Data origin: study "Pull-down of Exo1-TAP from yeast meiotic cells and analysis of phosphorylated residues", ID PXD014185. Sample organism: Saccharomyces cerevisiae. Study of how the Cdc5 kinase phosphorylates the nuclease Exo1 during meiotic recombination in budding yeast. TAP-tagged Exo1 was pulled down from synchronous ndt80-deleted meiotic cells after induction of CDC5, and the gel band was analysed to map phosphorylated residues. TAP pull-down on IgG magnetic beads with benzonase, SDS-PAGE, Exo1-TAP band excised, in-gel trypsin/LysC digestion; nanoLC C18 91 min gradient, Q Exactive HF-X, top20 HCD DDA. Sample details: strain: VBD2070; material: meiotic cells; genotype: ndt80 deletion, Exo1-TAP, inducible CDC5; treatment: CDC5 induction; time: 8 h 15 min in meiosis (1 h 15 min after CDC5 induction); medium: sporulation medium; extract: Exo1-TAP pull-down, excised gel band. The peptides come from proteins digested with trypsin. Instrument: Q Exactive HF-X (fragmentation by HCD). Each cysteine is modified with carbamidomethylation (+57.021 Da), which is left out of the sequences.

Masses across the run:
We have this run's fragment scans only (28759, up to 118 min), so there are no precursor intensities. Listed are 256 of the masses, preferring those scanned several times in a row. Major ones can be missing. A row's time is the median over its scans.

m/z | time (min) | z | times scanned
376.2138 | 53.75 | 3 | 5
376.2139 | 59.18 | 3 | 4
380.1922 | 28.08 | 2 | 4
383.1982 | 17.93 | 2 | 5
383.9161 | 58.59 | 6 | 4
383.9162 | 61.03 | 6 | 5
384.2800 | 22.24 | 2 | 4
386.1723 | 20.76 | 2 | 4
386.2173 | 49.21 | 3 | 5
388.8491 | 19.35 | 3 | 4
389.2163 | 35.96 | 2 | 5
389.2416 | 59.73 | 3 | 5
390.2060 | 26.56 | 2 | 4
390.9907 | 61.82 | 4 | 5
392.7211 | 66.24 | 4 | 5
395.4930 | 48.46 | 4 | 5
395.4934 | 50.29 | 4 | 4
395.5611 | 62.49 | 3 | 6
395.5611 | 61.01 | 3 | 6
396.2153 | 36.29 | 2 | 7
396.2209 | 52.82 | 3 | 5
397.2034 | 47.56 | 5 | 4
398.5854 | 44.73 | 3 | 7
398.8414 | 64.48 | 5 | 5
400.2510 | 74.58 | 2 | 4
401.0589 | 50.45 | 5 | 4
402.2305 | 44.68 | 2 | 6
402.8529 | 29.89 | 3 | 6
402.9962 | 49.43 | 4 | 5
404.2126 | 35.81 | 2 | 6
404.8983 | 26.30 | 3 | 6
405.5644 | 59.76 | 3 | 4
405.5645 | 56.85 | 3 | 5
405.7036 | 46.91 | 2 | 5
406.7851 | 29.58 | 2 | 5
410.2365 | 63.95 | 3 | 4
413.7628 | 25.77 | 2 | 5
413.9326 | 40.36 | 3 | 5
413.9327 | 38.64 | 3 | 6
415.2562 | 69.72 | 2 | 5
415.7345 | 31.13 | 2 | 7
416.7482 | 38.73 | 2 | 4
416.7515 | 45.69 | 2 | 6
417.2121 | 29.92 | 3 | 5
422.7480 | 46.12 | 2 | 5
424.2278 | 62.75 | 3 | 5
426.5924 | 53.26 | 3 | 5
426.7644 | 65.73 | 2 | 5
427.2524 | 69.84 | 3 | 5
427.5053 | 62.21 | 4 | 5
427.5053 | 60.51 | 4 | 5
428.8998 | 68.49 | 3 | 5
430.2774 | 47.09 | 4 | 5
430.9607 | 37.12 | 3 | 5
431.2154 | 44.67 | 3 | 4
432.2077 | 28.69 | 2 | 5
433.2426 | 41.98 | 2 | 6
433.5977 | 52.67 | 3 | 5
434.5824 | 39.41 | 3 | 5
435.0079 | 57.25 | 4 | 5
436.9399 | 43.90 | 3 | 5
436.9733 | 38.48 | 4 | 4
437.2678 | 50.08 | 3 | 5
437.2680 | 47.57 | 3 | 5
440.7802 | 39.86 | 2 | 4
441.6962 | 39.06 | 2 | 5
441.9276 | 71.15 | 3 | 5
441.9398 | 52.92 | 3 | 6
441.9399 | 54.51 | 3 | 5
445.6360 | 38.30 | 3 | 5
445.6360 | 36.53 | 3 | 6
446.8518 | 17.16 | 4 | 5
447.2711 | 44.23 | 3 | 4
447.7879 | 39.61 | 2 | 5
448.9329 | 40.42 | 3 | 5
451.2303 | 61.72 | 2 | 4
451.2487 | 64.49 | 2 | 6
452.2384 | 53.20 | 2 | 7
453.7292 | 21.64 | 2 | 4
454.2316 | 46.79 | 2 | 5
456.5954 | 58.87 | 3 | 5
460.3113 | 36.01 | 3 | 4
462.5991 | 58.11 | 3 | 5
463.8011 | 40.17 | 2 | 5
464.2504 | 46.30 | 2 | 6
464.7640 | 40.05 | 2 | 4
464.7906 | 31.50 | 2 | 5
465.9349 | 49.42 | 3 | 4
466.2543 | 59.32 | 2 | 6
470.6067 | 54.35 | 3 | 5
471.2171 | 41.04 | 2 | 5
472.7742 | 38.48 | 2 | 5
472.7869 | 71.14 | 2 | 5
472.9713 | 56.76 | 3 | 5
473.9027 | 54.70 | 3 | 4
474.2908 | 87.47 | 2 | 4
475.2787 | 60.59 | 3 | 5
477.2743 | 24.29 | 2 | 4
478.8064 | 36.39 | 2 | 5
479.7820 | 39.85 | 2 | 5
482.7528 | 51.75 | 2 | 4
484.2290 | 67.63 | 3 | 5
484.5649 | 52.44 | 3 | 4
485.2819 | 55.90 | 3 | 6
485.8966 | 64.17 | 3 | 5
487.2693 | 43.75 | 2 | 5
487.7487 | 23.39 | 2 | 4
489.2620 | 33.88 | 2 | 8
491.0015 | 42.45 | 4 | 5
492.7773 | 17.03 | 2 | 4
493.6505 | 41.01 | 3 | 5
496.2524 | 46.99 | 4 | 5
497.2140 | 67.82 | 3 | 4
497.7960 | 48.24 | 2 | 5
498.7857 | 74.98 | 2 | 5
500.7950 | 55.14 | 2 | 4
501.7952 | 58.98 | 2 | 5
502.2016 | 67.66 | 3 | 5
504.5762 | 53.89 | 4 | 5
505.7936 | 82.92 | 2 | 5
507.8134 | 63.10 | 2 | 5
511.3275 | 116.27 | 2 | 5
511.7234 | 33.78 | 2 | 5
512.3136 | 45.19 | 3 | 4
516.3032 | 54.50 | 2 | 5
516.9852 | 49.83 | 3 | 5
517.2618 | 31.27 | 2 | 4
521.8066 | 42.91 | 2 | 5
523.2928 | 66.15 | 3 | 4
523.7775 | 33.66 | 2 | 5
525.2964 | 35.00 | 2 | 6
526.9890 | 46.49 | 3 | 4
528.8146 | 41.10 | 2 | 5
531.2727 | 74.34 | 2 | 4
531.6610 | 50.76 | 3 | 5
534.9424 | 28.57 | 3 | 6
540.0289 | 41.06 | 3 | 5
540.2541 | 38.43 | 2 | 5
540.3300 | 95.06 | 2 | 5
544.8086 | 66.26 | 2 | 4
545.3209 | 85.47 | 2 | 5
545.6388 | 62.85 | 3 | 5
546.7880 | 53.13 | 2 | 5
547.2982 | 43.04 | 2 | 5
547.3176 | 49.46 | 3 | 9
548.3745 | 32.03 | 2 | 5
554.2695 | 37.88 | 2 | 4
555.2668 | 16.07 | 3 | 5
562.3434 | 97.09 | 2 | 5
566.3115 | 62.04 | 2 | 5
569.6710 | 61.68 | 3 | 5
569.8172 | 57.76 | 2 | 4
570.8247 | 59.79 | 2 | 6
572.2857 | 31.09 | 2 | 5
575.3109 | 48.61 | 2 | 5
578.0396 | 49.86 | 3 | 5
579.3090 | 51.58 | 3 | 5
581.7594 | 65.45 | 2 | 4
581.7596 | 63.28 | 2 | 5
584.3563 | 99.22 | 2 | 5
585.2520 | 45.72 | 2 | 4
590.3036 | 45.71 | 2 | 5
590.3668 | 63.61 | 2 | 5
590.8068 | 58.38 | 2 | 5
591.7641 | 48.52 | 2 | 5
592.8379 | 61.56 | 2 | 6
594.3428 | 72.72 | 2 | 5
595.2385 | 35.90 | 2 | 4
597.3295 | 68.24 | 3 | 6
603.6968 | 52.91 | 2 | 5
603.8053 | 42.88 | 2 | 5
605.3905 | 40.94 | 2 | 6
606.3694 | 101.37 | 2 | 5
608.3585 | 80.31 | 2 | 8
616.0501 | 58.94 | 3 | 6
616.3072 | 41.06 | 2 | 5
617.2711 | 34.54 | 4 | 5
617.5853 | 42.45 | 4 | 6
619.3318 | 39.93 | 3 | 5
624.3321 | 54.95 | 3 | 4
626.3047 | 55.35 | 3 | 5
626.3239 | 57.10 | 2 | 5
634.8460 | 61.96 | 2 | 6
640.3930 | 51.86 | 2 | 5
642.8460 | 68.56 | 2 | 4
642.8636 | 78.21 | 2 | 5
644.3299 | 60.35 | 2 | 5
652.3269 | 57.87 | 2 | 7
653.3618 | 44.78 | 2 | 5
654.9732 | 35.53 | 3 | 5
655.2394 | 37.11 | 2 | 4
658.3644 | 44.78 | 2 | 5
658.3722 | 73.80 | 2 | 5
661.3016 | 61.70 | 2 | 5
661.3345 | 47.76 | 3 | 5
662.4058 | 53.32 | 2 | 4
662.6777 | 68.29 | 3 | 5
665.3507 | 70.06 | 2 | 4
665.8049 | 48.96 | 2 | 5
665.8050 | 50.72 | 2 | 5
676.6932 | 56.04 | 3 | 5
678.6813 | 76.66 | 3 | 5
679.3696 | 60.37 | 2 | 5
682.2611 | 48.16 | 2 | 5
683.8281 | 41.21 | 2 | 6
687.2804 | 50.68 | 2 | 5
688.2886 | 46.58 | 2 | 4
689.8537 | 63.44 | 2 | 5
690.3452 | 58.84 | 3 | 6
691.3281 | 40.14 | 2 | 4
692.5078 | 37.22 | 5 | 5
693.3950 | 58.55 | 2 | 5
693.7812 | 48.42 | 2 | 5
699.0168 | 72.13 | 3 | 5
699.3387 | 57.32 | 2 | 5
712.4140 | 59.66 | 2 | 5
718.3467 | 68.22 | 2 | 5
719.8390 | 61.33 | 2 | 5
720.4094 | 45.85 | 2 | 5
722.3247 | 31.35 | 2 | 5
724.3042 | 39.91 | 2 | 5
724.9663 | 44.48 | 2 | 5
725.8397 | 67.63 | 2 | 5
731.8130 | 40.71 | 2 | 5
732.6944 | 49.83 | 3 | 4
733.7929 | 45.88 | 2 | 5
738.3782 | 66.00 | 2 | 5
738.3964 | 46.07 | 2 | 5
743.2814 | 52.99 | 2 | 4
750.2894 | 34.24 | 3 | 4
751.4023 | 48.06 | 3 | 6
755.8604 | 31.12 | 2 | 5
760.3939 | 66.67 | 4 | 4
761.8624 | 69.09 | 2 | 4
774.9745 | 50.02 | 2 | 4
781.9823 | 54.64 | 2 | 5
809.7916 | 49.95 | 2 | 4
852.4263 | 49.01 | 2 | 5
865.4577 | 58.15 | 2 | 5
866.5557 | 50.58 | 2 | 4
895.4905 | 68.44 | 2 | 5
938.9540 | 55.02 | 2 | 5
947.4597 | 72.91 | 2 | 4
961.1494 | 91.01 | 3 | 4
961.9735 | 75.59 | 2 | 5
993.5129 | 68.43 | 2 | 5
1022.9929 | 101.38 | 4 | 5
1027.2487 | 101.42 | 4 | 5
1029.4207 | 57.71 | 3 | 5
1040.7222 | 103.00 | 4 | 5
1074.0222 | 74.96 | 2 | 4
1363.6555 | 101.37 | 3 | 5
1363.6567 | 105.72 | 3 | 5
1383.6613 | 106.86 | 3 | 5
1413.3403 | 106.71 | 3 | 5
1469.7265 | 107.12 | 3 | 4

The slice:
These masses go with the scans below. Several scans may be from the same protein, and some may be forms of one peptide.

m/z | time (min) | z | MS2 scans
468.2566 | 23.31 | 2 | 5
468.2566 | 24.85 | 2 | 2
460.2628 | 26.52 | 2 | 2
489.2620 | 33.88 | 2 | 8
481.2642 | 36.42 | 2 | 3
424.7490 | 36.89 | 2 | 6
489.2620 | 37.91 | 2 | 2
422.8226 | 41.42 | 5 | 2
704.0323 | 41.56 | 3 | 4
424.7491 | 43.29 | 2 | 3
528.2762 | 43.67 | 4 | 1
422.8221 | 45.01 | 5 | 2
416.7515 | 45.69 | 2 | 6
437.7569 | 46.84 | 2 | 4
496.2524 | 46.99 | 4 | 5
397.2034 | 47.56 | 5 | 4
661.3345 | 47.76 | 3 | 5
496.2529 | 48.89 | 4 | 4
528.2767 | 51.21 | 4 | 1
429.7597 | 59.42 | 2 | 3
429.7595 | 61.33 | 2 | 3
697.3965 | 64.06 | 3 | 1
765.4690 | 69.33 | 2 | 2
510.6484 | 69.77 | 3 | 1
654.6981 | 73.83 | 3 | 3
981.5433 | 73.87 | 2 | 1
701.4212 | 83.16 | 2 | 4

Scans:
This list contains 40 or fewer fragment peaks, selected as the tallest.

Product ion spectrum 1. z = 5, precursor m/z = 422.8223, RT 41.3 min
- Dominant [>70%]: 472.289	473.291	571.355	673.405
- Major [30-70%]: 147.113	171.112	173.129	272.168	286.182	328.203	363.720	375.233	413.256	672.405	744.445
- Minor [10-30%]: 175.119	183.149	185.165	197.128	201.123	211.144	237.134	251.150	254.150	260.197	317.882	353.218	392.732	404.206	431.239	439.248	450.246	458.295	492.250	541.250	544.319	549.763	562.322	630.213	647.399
Peak labels: {"147.113": "y1", "260.197": "y2", "353.218": "b3-17", "392.732": "y6^2", "450.246": "y7^2", "492.250": "b8^2", "541.250": "b9-17^2", "549.763": "b9^2", "647.399": "y5"}
What it could be:
#1 KQIVHFDDDIDHHLHLK, probable, 90%

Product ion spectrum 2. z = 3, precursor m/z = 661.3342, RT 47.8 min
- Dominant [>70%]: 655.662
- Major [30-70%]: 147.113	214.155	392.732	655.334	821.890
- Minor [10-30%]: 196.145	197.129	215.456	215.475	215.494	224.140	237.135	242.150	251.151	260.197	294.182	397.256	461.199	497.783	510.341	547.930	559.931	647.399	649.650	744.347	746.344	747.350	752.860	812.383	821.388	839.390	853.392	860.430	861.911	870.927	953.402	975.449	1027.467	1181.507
Compared with scan 1, the neutral mass is about 128.09 Da lighter. Recurring here: scan 1's y1, y2, y5 and y6^2.
Peak labels: {"147.113": "y1", "214.155": "a2", "224.140": "b2-18", "237.135": "internal-VH", "242.150": "b2", "251.151": "internal-HL", "260.197": "y2", "392.732": "y6^2", "397.256": "y3", "497.783": "y8-18^2", "510.341": "y4", "547.930": "y13^3", "647.399": "y5", "655.334": "precursor-18^3", "655.662": "precursor-17^3", "744.347": "y12-17^2", "752.860": "y12^2", "812.383": "y13-18^2", "821.388": "y13^2", "821.890": "y13^2 M+1", "853.392": "b14-17^2", "861.911": "b14^2", "870.927": "y14^2", "953.402": "b8-17", "1181.507": "b10-17"}
What it could be:
#1 QIVHFDDDIDHHLHLK, secure, 99%

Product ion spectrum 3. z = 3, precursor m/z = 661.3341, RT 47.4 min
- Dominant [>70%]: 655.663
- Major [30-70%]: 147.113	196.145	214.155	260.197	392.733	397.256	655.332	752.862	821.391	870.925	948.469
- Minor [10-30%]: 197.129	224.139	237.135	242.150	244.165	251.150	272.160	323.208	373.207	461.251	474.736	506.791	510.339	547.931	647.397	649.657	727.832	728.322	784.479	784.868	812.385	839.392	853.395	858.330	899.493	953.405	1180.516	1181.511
Same precursor as scan 2 and at about the same time. Recurring here: scan 2's y3, y4, y5, y6^2, y12^2, y13^2, y13^3 and y14^2.
Peak labels: {"147.113": "y1", "214.155": "a2", "224.139": "b2-18", "237.135": "internal-VH", "242.150": "b2", "251.150": "internal-HL", "260.197": "y2", "323.208": "b3-18", "392.733": "y6^2", "397.256": "y3", "461.251": "b4-17", "506.791": "y8^2", "510.339": "y4", "547.931": "y13^3", "647.397": "y5", "655.332": "precursor-18^3", "655.663": "precursor-17^3", "727.832": "b12-18^2", "728.322": "b12-17^2", "752.862": "y12^2", "784.868": "b13-17^2", "812.385": "y13-18^2", "821.391": "y13^2", "853.395": "b14-17^2", "870.925": "y14^2", "899.493": "y7", "953.405": "b8-17", "1180.516": "b10-18", "1181.511": "b10-17"}
What it could be:
#1 QIVHFDDDIDHHLHLK, secure, 99%

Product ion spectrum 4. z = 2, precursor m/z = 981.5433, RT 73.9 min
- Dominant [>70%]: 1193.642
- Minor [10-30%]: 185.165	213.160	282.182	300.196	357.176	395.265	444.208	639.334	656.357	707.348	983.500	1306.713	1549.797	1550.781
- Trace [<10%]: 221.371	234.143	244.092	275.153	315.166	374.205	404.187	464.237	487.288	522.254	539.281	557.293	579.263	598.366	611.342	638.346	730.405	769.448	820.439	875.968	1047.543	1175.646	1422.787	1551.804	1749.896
Peak labels: {"185.165": "a2", "213.160": "b2", "234.143": "y2", "244.092": "internal-NE", "282.182": "b3-18", "300.196": "b3", "315.166": "internal-SLN", "357.176": "internal-LNE", "374.205": "internal-PLY", "395.265": "b4-18", "444.208": "internal-SLNE", "464.237": "y4", "487.288": "internal-IPLY", "579.263": "y5", "638.346": "b6-18", "639.334": "b6-17", "656.357": "b6", "707.348": "y6", "730.405": "internal-PLYLKD", "769.448": "b7", "820.439": "y7", "983.500": "y8", "1175.646": "y10-18", "1193.642": "y10", "1306.713": "y11", "1549.797": "y13", "1749.896": "y15"}
What it could be:
#1 IVSLNEIPLYLKDTESK, secure, 99%

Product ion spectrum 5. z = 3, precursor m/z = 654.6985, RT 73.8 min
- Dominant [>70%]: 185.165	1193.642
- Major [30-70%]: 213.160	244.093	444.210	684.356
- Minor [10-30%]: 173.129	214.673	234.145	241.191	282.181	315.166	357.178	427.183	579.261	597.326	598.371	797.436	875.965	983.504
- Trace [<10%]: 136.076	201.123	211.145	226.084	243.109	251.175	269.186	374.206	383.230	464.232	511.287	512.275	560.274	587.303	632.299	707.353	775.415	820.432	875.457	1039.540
The same neutral mass as scan 4, in a different charge state and at about the same time. Recurring here: scan 4's b2, y2, y4, y5, y6, y7, y8 and y10.
Peak labels: {"136.076": "immonium Y", "173.129": "internal-SL-28", "185.165": "a2", "201.123": "internal-SL", "211.145": "internal-IP", "213.160": "b2", "226.084": "internal-NE-18", "234.145": "y2", "244.093": "internal-NE", "282.181": "b3-18", "315.166": "internal-SLN", "357.178": "internal-LNE", "374.206": "internal-PLY", "444.210": "internal-SLNE", "464.232": "y4", "579.261": "y5", "597.326": "y10^2", "707.353": "y6", "775.415": "y13^2", "820.432": "y7", "875.457": "y15^2", "875.965": "y15^2 M+1", "983.504": "y8", "1193.642": "y10"}
What it could be:
#1 IVSLNEIPLYLKDTESK, secure, 99%

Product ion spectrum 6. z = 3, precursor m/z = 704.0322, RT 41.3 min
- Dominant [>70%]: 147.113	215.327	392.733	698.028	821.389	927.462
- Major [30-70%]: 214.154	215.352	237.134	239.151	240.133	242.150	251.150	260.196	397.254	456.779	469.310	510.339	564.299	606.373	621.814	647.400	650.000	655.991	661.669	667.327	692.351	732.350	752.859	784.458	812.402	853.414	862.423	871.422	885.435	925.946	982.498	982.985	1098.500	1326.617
Same neutral mass as scan 1, at another charge and at about the same time. Shared peaks include that scan's y1, y2, y5 and y6^2.
Peak labels: {"147.113": "y1", "214.154": "internal-QI-28", "237.134": "internal-VH", "239.151": "b2-18", "240.133": "b2-17", "242.150": "internal-QI", "251.150": "internal-HL", "260.196": "y2", "392.733": "y6^2", "397.254": "y3", "469.310": "b4", "510.339": "y4", "564.299": "y9^2", "606.373": "b5", "621.814": "y10^2", "647.400": "y5", "698.028": "precursor-18^3", "732.350": "b12^2", "752.859": "y12^2", "784.458": "y6", "812.402": "y13-18^2", "821.389": "y13^2", "862.423": "y14-17^2", "925.946": "b15^2", "927.462": "y15^2", "982.498": "b16^2", "982.985": "y16-17^2", "1098.500": "b9", "1326.617": "b11"}
What it could be:
#1 KQIVHFDDDIDHHLHLK, secure, 99%

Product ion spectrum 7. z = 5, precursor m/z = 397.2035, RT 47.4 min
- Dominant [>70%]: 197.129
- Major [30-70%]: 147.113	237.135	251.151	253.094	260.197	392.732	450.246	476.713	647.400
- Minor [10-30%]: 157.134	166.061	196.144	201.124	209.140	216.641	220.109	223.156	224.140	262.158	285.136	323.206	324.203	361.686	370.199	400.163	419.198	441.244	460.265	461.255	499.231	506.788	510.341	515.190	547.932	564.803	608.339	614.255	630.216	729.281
The same neutral mass as scan 2, in a different charge state and at about the same time. The peaks in common include scan 2's y1, y2, y4, y5, y6^2 and y13^3.
Peak labels: {"147.113": "y1", "209.140": "internal-VH-28", "223.156": "internal-HL-28", "224.140": "b2-18", "237.135": "internal-VH", "251.151": "internal-HL", "253.094": "internal-DH", "260.197": "y2", "262.158": "y6^3", "285.136": "internal-HF", "323.206": "b3-18", "324.203": "y5^2", "361.686": "b6-18^2", "392.732": "y6^2", "400.163": "internal-HFD", "419.198": "b7-18^2", "441.244": "y7-18^2", "450.246": "y7^2", "460.265": "b4-18", "461.255": "b4-17", "476.713": "b8-18^2", "499.231": "internal-VHFD", "506.788": "y8^2", "510.341": "y4", "515.190": "internal-HFDD", "547.932": "y13^3", "647.400": "y5"}
What it could be:
#1 QIVHFDDDIDHHLHLK, secure, 99%

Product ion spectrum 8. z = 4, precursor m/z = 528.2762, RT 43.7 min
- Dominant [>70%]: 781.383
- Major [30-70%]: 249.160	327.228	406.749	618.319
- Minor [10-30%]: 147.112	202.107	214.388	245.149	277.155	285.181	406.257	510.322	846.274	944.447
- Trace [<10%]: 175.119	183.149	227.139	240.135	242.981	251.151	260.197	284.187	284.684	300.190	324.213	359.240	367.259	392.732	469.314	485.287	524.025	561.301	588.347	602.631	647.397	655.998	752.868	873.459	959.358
Same neutral mass as scan 1, at another charge, but 2 min later. Shared peaks include scan 1's y1, y2, y5 and y6^2.
Peak labels: {"147.112": "y1", "240.135": "b2-17", "260.197": "y2", "392.732": "y6^2", "469.314": "b4", "524.025": "precursor-17^4", "647.397": "y5", "752.868": "y12^2"}
What it could be:
#1 KQIVHFDDDIDHHLHLK, probable, 90%

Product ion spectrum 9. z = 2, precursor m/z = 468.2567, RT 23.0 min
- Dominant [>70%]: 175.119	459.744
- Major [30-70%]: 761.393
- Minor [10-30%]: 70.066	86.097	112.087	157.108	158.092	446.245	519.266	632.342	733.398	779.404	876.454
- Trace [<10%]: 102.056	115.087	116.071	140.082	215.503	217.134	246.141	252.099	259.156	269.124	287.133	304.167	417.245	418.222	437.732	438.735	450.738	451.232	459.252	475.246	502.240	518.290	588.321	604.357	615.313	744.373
Peak labels: {"86.097": "immonium L/I", "102.056": "immonium E", "112.087": "immonium R-17", "157.108": "y1-18", "158.092": "y1-17", "175.119": "y1", "287.133": "y2-17", "417.245": "y3", "418.222": "b3", "459.252": "precursor-18^2", "459.744": "precursor-17^2", "502.240": "b4-17", "518.290": "y4", "519.266": "b4", "604.357": "a5", "632.342": "b5", "733.398": "a6", "744.373": "b6-17", "761.393": "b6", "779.404": "y6"}
What it could be:
#1 RFNTIER, secure, 99%

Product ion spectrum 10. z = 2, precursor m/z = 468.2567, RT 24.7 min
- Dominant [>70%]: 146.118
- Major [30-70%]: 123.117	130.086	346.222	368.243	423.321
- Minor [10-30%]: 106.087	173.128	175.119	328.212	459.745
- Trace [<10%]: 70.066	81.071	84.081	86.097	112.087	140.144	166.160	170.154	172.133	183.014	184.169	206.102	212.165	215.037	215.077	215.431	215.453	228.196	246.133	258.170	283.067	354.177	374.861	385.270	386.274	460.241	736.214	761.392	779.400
The same precursor as scan 9, but 2 min later. The peaks in common include that scan's b6, y1 and y6.
Peak labels: {"86.097": "immonium L/I", "112.087": "immonium R-17", "175.119": "y1", "459.745": "precursor-17^2", "761.392": "b6", "779.400": "y6"}
What it could be:
#1 RFNTIER, favoured, 70%

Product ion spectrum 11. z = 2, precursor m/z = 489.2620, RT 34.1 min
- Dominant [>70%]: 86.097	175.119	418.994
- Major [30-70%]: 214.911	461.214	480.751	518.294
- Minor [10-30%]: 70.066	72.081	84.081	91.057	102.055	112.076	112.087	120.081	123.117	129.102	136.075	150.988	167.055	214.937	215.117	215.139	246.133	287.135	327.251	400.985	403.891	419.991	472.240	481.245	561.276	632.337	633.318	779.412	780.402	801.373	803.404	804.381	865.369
Relative to scan 9, the neutral mass is about 42.01 Da heavier. Recurring here: scan 9's y1, y4 and y6. Shifted by that mass: scan 9's b4 to 561.276, b6 to 803.404.
Peak labels: {"86.097": "immonium L/I", "102.055": "immonium E", "112.087": "immonium R-17", "120.081": "immonium F", "175.119": "y1", "287.135": "y2-17", "480.751": "precursor-17^2", "518.294": "y4", "561.276": "b4", "632.337": "y5", "779.412": "y6", "803.404": "b6"}
What it could be:
#1 [+42.0106]-RFNTIER, probable, 85%

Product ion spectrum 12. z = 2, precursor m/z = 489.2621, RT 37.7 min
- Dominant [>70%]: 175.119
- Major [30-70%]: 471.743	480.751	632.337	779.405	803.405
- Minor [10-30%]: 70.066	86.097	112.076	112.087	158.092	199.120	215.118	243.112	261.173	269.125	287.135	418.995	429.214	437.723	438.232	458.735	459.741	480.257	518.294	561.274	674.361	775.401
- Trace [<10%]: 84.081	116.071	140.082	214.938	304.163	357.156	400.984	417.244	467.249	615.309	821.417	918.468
The same precursor as scan 11, but 4 min later. The peaks in common include scan 11's b4, b6, y1, y4, y5 and y6.
Peak labels: {"86.097": "immonium L/I", "112.087": "immonium R-17", "158.092": "y1-17", "175.119": "y1", "199.120": "b1", "287.135": "y2-17", "304.163": "y2", "417.244": "y3", "480.257": "precursor-18^2", "480.751": "precursor-17^2", "518.294": "y4", "561.274": "b4", "615.309": "y5-17", "632.337": "y5", "674.361": "b5", "779.405": "y6", "803.405": "b6"}
What it could be:
#1 [+42.0106]-RFNTIER, probable, 85%

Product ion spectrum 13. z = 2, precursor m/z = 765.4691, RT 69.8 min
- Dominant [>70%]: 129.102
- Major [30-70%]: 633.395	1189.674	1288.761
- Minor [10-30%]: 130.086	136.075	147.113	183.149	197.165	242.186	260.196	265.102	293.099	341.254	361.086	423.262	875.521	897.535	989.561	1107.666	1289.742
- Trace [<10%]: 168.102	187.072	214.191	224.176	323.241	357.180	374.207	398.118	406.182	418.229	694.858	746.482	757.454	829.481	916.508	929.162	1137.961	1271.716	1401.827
Peak labels: {"129.102": "y1-18", "130.086": "y1-17", "136.075": "immonium Y", "147.113": "y1", "214.191": "a2", "224.176": "b2-18", "242.186": "b2", "260.196": "y2", "323.241": "b3-18", "341.254": "b3", "374.207": "internal-PLY", "423.262": "y3", "633.395": "y5", "746.482": "y6", "875.521": "y7", "897.535": "b8", "989.561": "y8", "1107.666": "b10", "1189.674": "y10", "1271.716": "y11-17", "1288.761": "y11", "1401.827": "y12"}
What it could be:
#1 KIVSLNEIPLYLK, secure, 99%

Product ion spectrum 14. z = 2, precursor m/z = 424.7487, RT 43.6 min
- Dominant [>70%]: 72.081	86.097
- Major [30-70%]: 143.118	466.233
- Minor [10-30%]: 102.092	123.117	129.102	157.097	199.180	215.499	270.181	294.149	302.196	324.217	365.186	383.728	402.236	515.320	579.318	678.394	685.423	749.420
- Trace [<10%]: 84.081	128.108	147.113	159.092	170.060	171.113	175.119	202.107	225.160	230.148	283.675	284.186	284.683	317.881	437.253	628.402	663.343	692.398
Peak labels: {"72.081": "immonium V", "84.081": "immonium K-17", "86.097": "immonium L/I", "129.102": "a2", "143.118": "internal-GL-28", "147.113": "y1", "157.097": "b2", "171.113": "internal-GL", "230.148": "y2-64", "270.181": "b3", "294.149": "y2", "365.186": "y3", "402.236": "y4-64", "466.233": "y4", "515.320": "y5-64", "579.318": "y5", "628.402": "y6-64", "685.423": "y7-64", "692.398": "y6", "749.420": "y7"}
What it could be:
#1 VGLITAM[+15.9949]K, secure, 99%

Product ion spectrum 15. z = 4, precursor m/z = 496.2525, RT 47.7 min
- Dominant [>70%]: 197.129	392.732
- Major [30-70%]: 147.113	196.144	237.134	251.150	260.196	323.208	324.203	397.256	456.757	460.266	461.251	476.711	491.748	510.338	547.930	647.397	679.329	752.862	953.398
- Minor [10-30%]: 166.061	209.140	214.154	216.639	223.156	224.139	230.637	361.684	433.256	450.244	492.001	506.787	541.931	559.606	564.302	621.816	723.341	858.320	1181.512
The same neutral mass as scan 2, at another charge and at about the same time. Shared peaks include that scan's y1, y2, y3, y4, y5, y6^2, y12^2 and y13^3.
Peak labels: {"147.113": "y1", "209.140": "internal-VH-28", "214.154": "a2", "223.156": "internal-HL-28", "224.139": "b2-18", "230.637": "b4-18^2", "237.134": "internal-VH", "251.150": "internal-HL", "260.196": "y2", "323.208": "b3-18", "324.203": "y5^2", "361.684": "b6-18^2", "392.732": "y6^2", "397.256": "y3", "450.244": "y7^2", "460.266": "b4-18", "461.251": "b4-17", "476.711": "b8-18^2", "491.748": "precursor-18^4", "492.001": "precursor-18^4 M+1", "506.787": "y8^2", "510.338": "y4", "547.930": "y13^3", "564.302": "y9^2", "621.816": "y10^2", "647.397": "y5", "679.329": "y11^2", "723.341": "b6-17", "752.862": "y12^2", "953.398": "b8-17", "1181.512": "b10-17"}
What it could be:
#1 QIVHFDDDIDHHLHLK, secure, 99%

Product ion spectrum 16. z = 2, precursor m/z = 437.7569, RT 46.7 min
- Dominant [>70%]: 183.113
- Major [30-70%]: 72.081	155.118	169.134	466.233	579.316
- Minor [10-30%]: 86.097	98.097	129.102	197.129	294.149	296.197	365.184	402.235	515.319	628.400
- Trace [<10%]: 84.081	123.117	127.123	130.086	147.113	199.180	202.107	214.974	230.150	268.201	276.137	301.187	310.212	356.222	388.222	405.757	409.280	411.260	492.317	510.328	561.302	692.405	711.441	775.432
Peak labels: nothing assigned
What it could be: unknown

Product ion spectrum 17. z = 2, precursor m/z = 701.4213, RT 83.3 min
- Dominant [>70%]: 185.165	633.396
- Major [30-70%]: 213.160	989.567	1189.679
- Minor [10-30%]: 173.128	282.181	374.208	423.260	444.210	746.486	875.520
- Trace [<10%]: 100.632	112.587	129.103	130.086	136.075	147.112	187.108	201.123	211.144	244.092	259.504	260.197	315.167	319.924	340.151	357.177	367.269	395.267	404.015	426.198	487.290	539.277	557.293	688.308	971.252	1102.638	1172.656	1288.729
Relative to scan 13, this peptide measures about 128.10 Da lighter. Shared peaks include that scan's y1, y2, y3, y5, y6, y7, y8 and y10. Shifted by that mass: scan 13's b3 to 213.160 (b2 here).
Peak labels: {"129.103": "y1-18", "130.086": "y1-17", "136.075": "immonium Y", "147.112": "y1", "173.128": "internal-SL-28", "185.165": "a2", "187.108": "internal-VS", "201.123": "internal-SL", "211.144": "internal-IP", "213.160": "b2", "244.092": "internal-NE", "260.197": "y2", "282.181": "b3-18", "315.167": "internal-SLN", "357.177": "internal-LNE", "374.208": "internal-PLY", "395.267": "b4-18", "423.260": "y3", "444.210": "internal-SLNE", "487.290": "internal-IPLY", "633.396": "y5", "746.486": "y6", "875.520": "y7", "989.567": "y8", "1102.638": "y9", "1172.656": "y10-17", "1189.679": "y10"}
What it could be:
#1 IVSLNEIPLYLK, secure, 99%

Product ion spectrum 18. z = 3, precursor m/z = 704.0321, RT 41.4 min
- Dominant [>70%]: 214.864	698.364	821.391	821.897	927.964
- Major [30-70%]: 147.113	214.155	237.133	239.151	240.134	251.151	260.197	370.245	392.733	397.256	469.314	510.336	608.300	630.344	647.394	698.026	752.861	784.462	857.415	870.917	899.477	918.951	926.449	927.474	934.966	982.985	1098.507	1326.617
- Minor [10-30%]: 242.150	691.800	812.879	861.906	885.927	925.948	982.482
The same precursor as scan 6 and at about the same time. The peaks in common include scan 6's y3, y4, y5, y6, y6^2, y12^2, y13^2 and y15^2.
Peak labels: {"147.113": "y1", "214.155": "internal-QI-28", "237.133": "internal-VH", "239.151": "b2-18", "240.134": "b2-17", "242.150": "internal-QI", "251.151": "internal-HL", "260.197": "y2", "370.245": "b3", "392.733": "y6^2", "397.256": "y3", "469.314": "b4", "510.336": "y4", "647.394": "y5", "698.026": "precursor-18^3", "698.364": "precursor-17^3", "752.861": "y12^2", "784.462": "y6", "812.879": "y13-17^2", "821.391": "y13^2", "821.897": "y13^2 M+1", "857.415": "b14^2", "861.906": "y14-18^2", "870.917": "y14^2", "899.477": "y7", "918.951": "y15-17^2", "925.948": "b15^2", "926.449": "b15^2 M+1", "927.474": "y15^2", "982.482": "b16^2", "982.985": "y16-17^2", "1098.507": "b9", "1326.617": "b11"}
What it could be:
#1 KQIVHFDDDIDHHLHLK, secure, 99%

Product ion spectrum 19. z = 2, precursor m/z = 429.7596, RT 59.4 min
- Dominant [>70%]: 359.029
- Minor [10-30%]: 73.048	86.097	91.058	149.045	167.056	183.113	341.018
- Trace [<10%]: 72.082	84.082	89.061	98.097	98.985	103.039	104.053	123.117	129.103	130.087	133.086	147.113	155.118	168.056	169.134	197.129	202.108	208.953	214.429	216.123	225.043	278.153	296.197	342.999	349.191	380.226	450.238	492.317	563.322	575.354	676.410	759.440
Peak labels: nothing assigned
What it could be: unknown

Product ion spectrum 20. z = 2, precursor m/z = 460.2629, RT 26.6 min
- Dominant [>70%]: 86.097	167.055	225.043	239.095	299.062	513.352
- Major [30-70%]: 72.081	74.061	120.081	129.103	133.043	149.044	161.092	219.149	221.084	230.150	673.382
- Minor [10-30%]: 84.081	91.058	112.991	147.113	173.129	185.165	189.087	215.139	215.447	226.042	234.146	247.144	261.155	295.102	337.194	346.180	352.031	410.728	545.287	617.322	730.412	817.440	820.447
Peak labels: {"72.081": "immonium V", "84.081": "immonium K-17", "86.097": "immonium L/I", "120.081": "immonium F", "129.103": "y1-18", "133.043": "immonium C(cam)", "147.113": "y1", "219.149": "a2", "247.144": "b2", "337.194": "y5^2", "410.728": "y6^2", "513.352": "y4", "673.382": "y5", "820.447": "y6"}
What it could be:
#1 VFCPIRK, probable, 85%

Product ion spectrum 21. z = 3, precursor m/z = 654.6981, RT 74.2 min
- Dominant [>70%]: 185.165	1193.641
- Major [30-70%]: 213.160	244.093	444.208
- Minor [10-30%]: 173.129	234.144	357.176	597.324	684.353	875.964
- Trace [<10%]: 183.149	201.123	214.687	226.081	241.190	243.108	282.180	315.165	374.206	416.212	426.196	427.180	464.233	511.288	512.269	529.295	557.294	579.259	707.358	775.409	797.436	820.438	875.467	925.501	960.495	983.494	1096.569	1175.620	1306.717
The same neutral mass as scan 4, at another charge and at about the same time. The peaks in common include that scan's y2, y4, y5, y6, y7, y8, y10 and y11.
Peak labels: {"173.129": "internal-SL-28", "185.165": "a2", "201.123": "internal-SL", "213.160": "b2", "226.081": "internal-NE-18", "234.144": "y2", "244.093": "internal-NE", "282.180": "b3-18", "315.165": "internal-SLN", "357.176": "internal-LNE", "374.206": "internal-PLY", "444.208": "internal-SLNE", "464.233": "y4", "579.259": "y5", "597.324": "y10^2", "707.358": "y6", "775.409": "y13^2", "820.438": "y7", "875.467": "y15^2", "875.964": "y15^2 M+1", "983.494": "y8", "1096.569": "y9", "1175.620": "y10-18", "1193.641": "y10", "1306.717": "y11"}
What it could be:
#1 IVSLNEIPLYLKDTESK, secure, 99%

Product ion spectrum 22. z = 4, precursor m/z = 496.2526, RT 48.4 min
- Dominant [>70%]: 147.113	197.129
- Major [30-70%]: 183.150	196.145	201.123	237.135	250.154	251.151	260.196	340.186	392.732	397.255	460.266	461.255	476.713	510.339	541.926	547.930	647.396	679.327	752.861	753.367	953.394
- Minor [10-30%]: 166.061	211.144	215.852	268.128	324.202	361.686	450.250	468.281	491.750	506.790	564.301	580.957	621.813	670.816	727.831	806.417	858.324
Same neutral mass as scan 7, at another charge. The peaks in common include that scan's y2, y4, y5, y5^2, y6^2, y7^2, y8^2 and y13^3.
Peak labels: {"147.113": "y1", "237.135": "internal-VH", "251.151": "internal-HL", "260.196": "y2", "324.202": "y5^2", "361.686": "b6-18^2", "392.732": "y6^2", "397.255": "y3", "450.250": "y7^2", "460.266": "b4-18", "461.255": "b4-17", "476.713": "b8-18^2", "491.750": "precursor-18^4", "506.790": "y8^2", "510.339": "y4", "547.930": "y13^3", "564.301": "y9^2", "580.957": "y14^3", "621.813": "y10^2", "647.396": "y5", "670.816": "y11-17^2", "679.327": "y11^2", "727.831": "b12-18^2", "752.861": "y12^2", "753.367": "y12^2 M+1", "953.394": "b8-17"}
What it could be:
#1 QIVHFDDDIDHHLHLK, secure, 99%

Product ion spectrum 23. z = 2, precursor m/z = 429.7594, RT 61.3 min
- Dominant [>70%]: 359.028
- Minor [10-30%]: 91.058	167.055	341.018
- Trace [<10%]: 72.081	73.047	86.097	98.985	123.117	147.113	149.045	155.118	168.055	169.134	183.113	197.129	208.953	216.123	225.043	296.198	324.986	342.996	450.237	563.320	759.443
Peak labels: {"72.081": "immonium V", "86.097": "immonium L/I", "147.113": "y1", "155.118": "a2", "183.113": "b2", "296.198": "b3", "450.237": "y4", "563.320": "y5"}
What it could be:
#1 [+26.0157]-VGLITAMK, outside chance, 30%

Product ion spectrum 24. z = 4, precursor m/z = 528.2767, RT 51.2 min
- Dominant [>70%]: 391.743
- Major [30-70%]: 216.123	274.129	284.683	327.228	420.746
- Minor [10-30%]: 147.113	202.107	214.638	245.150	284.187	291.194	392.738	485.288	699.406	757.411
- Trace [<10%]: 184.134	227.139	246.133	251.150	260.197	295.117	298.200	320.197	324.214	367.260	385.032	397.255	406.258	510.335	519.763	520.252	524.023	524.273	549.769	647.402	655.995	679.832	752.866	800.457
Same precursor as scan 8, but 8 min later. The peaks in common include scan 8's y1, y2, y5, y6^2 and y12^2.
Peak labels: {"147.113": "y1", "260.197": "y2", "392.738": "y6^2", "397.255": "y3", "510.335": "y4", "524.023": "precursor-17^4", "524.273": "precursor-17^4 M+1", "549.769": "b9^2", "647.402": "y5", "752.866": "y12^2"}
What it could be:
#1 KQIVHFDDDIDHHLHLK, probable, 90%

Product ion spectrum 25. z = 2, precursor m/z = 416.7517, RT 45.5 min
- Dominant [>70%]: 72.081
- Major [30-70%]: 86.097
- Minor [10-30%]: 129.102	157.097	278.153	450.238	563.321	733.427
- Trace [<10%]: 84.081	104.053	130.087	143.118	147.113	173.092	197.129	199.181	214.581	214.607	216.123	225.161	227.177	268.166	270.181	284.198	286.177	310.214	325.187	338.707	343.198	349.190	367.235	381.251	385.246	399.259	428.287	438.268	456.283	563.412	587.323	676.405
Relative to scan 14, the neutral mass is about 15.99 Da lighter. The peaks in common include that scan's b2, b3 and y1. Shifted by that mass: scan 14's y2 to 278.153, y3 to 349.190, y4 to 450.238, y5 to 563.321, y6 to 676.405.
Peak labels: {"72.081": "immonium V", "84.081": "immonium K-17", "86.097": "immonium L/I", "104.053": "immonium M", "129.102": "a2", "130.087": "y1-17", "147.113": "y1", "157.097": "b2", "173.092": "internal-TA", "199.181": "internal-LI-28", "227.177": "internal-LI", "268.166": "internal-ITA-18", "270.181": "b3", "278.153": "y2", "284.198": "internal-GLI", "286.177": "internal-ITA", "338.707": "y6^2", "349.190": "y3", "385.246": "internal-GLIT", "399.259": "internal-LITA", "450.238": "y4", "563.321": "y5", "676.405": "y6", "733.427": "y7"}
What it could be:
#1 VGLITAMK, secure, 99%

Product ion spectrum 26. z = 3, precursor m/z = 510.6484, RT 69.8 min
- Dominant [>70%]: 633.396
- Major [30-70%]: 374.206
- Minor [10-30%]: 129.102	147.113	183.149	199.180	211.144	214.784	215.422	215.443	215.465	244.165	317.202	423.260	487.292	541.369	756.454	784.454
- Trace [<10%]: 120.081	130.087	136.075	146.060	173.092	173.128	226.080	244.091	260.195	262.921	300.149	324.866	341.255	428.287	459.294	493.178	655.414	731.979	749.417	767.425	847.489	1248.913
Same neutral mass as scan 13, in a different charge state and at about the same time. Recurring here: scan 13's b3, y1, y2, y3 and y5.
Peak labels: {"129.102": "y1-18", "130.087": "y1-17", "136.075": "immonium Y", "147.113": "y1", "183.149": "internal-IP-28", "211.144": "internal-IP", "226.080": "internal-NE-18", "244.091": "internal-NE", "260.195": "y2", "317.202": "y5^2", "341.255": "b3", "374.206": "internal-PLY", "423.260": "y3", "428.287": "b4", "487.292": "internal-IPLY", "541.369": "b5", "633.396": "y5", "655.414": "b6", "767.425": "b7-17", "784.454": "b7"}
What it could be:
#1 KIVSLNEIPLYLK, secure, 99%

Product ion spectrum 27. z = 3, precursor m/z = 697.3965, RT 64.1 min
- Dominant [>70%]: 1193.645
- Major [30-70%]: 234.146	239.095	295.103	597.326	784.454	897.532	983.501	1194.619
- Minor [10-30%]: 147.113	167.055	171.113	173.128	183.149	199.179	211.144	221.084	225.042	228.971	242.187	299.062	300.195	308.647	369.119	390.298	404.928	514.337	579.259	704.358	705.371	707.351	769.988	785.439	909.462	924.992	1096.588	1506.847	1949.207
Relative to scan 5, the neutral mass is about 128.09 Da heavier. Shared peaks include scan 5's y2, y5, y6, y8, y10 and y10^2.
Peak labels: {"147.113": "y1", "183.149": "internal-IP-28", "211.144": "internal-IP", "234.146": "y2", "242.187": "b2", "579.259": "y5", "597.326": "y10^2", "707.351": "y6", "784.454": "b7", "897.532": "b8", "924.992": "y16^2", "983.501": "y8", "1096.588": "y9", "1193.645": "y10"}
What it could be:
#1 KIVSLNEIPLYLKDTESK, secure, 99%

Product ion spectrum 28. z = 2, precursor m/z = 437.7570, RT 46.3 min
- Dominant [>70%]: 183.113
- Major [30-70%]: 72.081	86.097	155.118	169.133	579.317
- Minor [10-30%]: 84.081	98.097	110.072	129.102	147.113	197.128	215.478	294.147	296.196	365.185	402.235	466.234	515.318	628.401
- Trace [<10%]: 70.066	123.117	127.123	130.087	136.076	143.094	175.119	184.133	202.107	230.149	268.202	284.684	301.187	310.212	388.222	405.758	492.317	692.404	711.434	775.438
Peak labels: nothing assigned
What it could be: no reliable match

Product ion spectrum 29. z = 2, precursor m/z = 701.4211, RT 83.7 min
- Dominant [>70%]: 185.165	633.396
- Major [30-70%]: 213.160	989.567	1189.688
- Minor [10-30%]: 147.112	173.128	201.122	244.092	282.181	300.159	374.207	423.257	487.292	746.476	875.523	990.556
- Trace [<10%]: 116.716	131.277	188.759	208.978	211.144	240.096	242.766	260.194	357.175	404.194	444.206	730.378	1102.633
The same precursor as scan 17 and at about the same time. Recurring here: scan 17's y2, y3, y5, y6, y7, y8, y9 and y10.
Peak labels: {"147.112": "y1", "173.128": "internal-SL-28", "185.165": "a2", "201.122": "internal-SL", "211.144": "internal-IP", "213.160": "b2", "244.092": "internal-NE", "260.194": "y2", "282.181": "b3-18", "357.175": "internal-LNE", "374.207": "internal-PLY", "423.257": "y3", "444.206": "internal-SLNE", "487.292": "internal-IPLY", "633.396": "y5", "746.476": "y6", "875.523": "y7", "989.567": "y8", "1102.633": "y9", "1189.688": "y10"}
What it could be:
#1 IVSLNEIPLYLK, secure, 99%

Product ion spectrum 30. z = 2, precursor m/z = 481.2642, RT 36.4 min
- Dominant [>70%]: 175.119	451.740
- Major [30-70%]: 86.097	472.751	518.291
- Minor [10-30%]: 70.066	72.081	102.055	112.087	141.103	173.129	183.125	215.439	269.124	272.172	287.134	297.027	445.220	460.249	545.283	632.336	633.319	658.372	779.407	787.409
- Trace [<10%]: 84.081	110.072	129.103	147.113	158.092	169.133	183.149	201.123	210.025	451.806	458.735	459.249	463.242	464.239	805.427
Compared with scan 9, this peptide measures about 26.01 Da heavier. Recurring here: scan 9's y1, y4 and y6. Shifted by that mass: scan 9's b4 to 545.283, b5 to 658.372, b6 to 787.409.
Peak labels: {"86.097": "immonium L/I", "102.055": "immonium E", "112.087": "immonium R-17", "158.092": "y1-17", "175.119": "y1", "183.125": "b1", "287.134": "y2-17", "472.751": "precursor-17^2", "518.291": "y4", "545.283": "b4", "632.336": "y5", "658.372": "b5", "779.407": "y6", "787.409": "b6"}
What it could be:
#1 [+26.0157]-RFNTIER, favoured, 80%

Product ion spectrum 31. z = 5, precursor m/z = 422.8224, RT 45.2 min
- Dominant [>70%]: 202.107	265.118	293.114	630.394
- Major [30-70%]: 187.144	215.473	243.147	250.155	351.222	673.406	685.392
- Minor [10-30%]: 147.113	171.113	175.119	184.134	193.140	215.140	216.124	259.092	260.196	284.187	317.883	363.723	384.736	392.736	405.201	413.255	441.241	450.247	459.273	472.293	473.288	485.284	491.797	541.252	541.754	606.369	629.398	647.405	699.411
The same neutral mass as scan 8, in a different charge state, but 2 min later. The peaks in common include that scan's y1, y2, y5 and y6^2.
Peak labels: {"147.113": "y1", "260.196": "y2", "392.736": "y6^2", "441.241": "y7-18^2", "450.247": "y7^2", "541.252": "b9-17^2", "541.754": "b9-17^2 M+1", "606.369": "b5", "647.405": "y5"}
What it could be:
#1 KQIVHFDDDIDHHLHLK, probable, 90%

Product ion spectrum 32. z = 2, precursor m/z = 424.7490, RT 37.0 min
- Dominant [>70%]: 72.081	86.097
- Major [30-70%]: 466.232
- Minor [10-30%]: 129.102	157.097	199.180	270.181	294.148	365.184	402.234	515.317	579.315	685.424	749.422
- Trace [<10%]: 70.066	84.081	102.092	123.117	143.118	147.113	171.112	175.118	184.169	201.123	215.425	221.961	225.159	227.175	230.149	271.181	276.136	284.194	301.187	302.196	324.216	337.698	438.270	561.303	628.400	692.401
Same precursor as scan 14, but 7 min earlier. The peaks in common include scan 14's b3, y1, y2, y3, y4, y5, y6 and y7.
Peak labels: {"72.081": "immonium V", "84.081": "immonium K-17", "86.097": "immonium L/I", "129.102": "a2", "143.118": "internal-GL-28", "147.113": "y1", "157.097": "b2", "171.112": "internal-GL", "199.180": "internal-LI-28", "227.175": "internal-LI", "230.149": "y2-64", "270.181": "b3", "276.136": "y2-18", "294.148": "y2", "301.187": "y3-64", "337.698": "y6-18^2", "365.184": "y3", "402.234": "y4-64", "466.232": "y4", "515.317": "y5-64", "561.303": "y5-18", "579.315": "y5", "628.400": "y6-64", "685.424": "y7-64", "692.401": "y6", "749.422": "y7"}
What it could be:
#1 VGLITAM[+15.9949]K, secure, 99%

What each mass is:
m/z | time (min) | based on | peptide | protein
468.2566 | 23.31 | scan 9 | RFNTIER | EXO1
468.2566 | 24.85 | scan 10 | RFNTIER (uncertain) | EXO1, if the peptide is right
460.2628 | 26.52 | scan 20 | VFCPIRK | EXO1
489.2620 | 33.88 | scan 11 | [+42.0106]-RFNTIER | EXO1
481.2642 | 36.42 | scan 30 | [+26.0157]-RFNTIER (uncertain) | EXO1, if the peptide is right
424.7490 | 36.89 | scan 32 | VGLITAM[+15.9949]K | EXO1
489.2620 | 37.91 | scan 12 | [+42.0106]-RFNTIER | EXO1
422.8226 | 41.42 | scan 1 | KQIVHFDDDIDHHLHLK | EXO1
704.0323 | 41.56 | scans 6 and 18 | KQIVHFDDDIDHHLHLK | EXO1
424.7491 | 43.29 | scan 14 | VGLITAM[+15.9949]K | EXO1
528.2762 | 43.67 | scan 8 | KQIVHFDDDIDHHLHLK | EXO1
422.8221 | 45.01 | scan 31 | KQIVHFDDDIDHHLHLK | EXO1
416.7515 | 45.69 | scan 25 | VGLITAMK | EXO1
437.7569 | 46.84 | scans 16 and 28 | not assigned | -
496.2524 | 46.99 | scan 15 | QIVHFDDDIDHHLHLK | EXO1
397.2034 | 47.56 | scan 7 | QIVHFDDDIDHHLHLK | EXO1
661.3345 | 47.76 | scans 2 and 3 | QIVHFDDDIDHHLHLK | EXO1
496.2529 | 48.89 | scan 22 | QIVHFDDDIDHHLHLK | EXO1
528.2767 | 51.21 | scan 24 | KQIVHFDDDIDHHLHLK | EXO1
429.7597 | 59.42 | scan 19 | not assigned | -
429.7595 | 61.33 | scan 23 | [+26.0157]-VGLITAMK (only a guess) | EXO1, if the peptide is right
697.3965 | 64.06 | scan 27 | KIVSLNEIPLYLKDTESK | EXO1
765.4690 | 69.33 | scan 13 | KIVSLNEIPLYLK | EXO1
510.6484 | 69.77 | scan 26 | KIVSLNEIPLYLK | EXO1
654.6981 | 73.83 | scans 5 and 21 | IVSLNEIPLYLKDTESK | EXO1
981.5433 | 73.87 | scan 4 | IVSLNEIPLYLKDTESK | EXO1
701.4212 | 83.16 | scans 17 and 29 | IVSLNEIPLYLK | EXO1

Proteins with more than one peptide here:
- Scans 1, 2, 3, 4, 5, 6, 7, 8, 9, 11, 12, 13, 14, 15, 17, 18, 20, 21, 22, 24, 25, 26, 27, 29, 31 and 32: 9 peptides of Exodeoxyribonuclease 1 (EXO1, P39875). These scans cover residues 235-242, 246-252, 285-309 and 328-344 of its 702 residues. Scans 10, 23 and 30 may belong here too.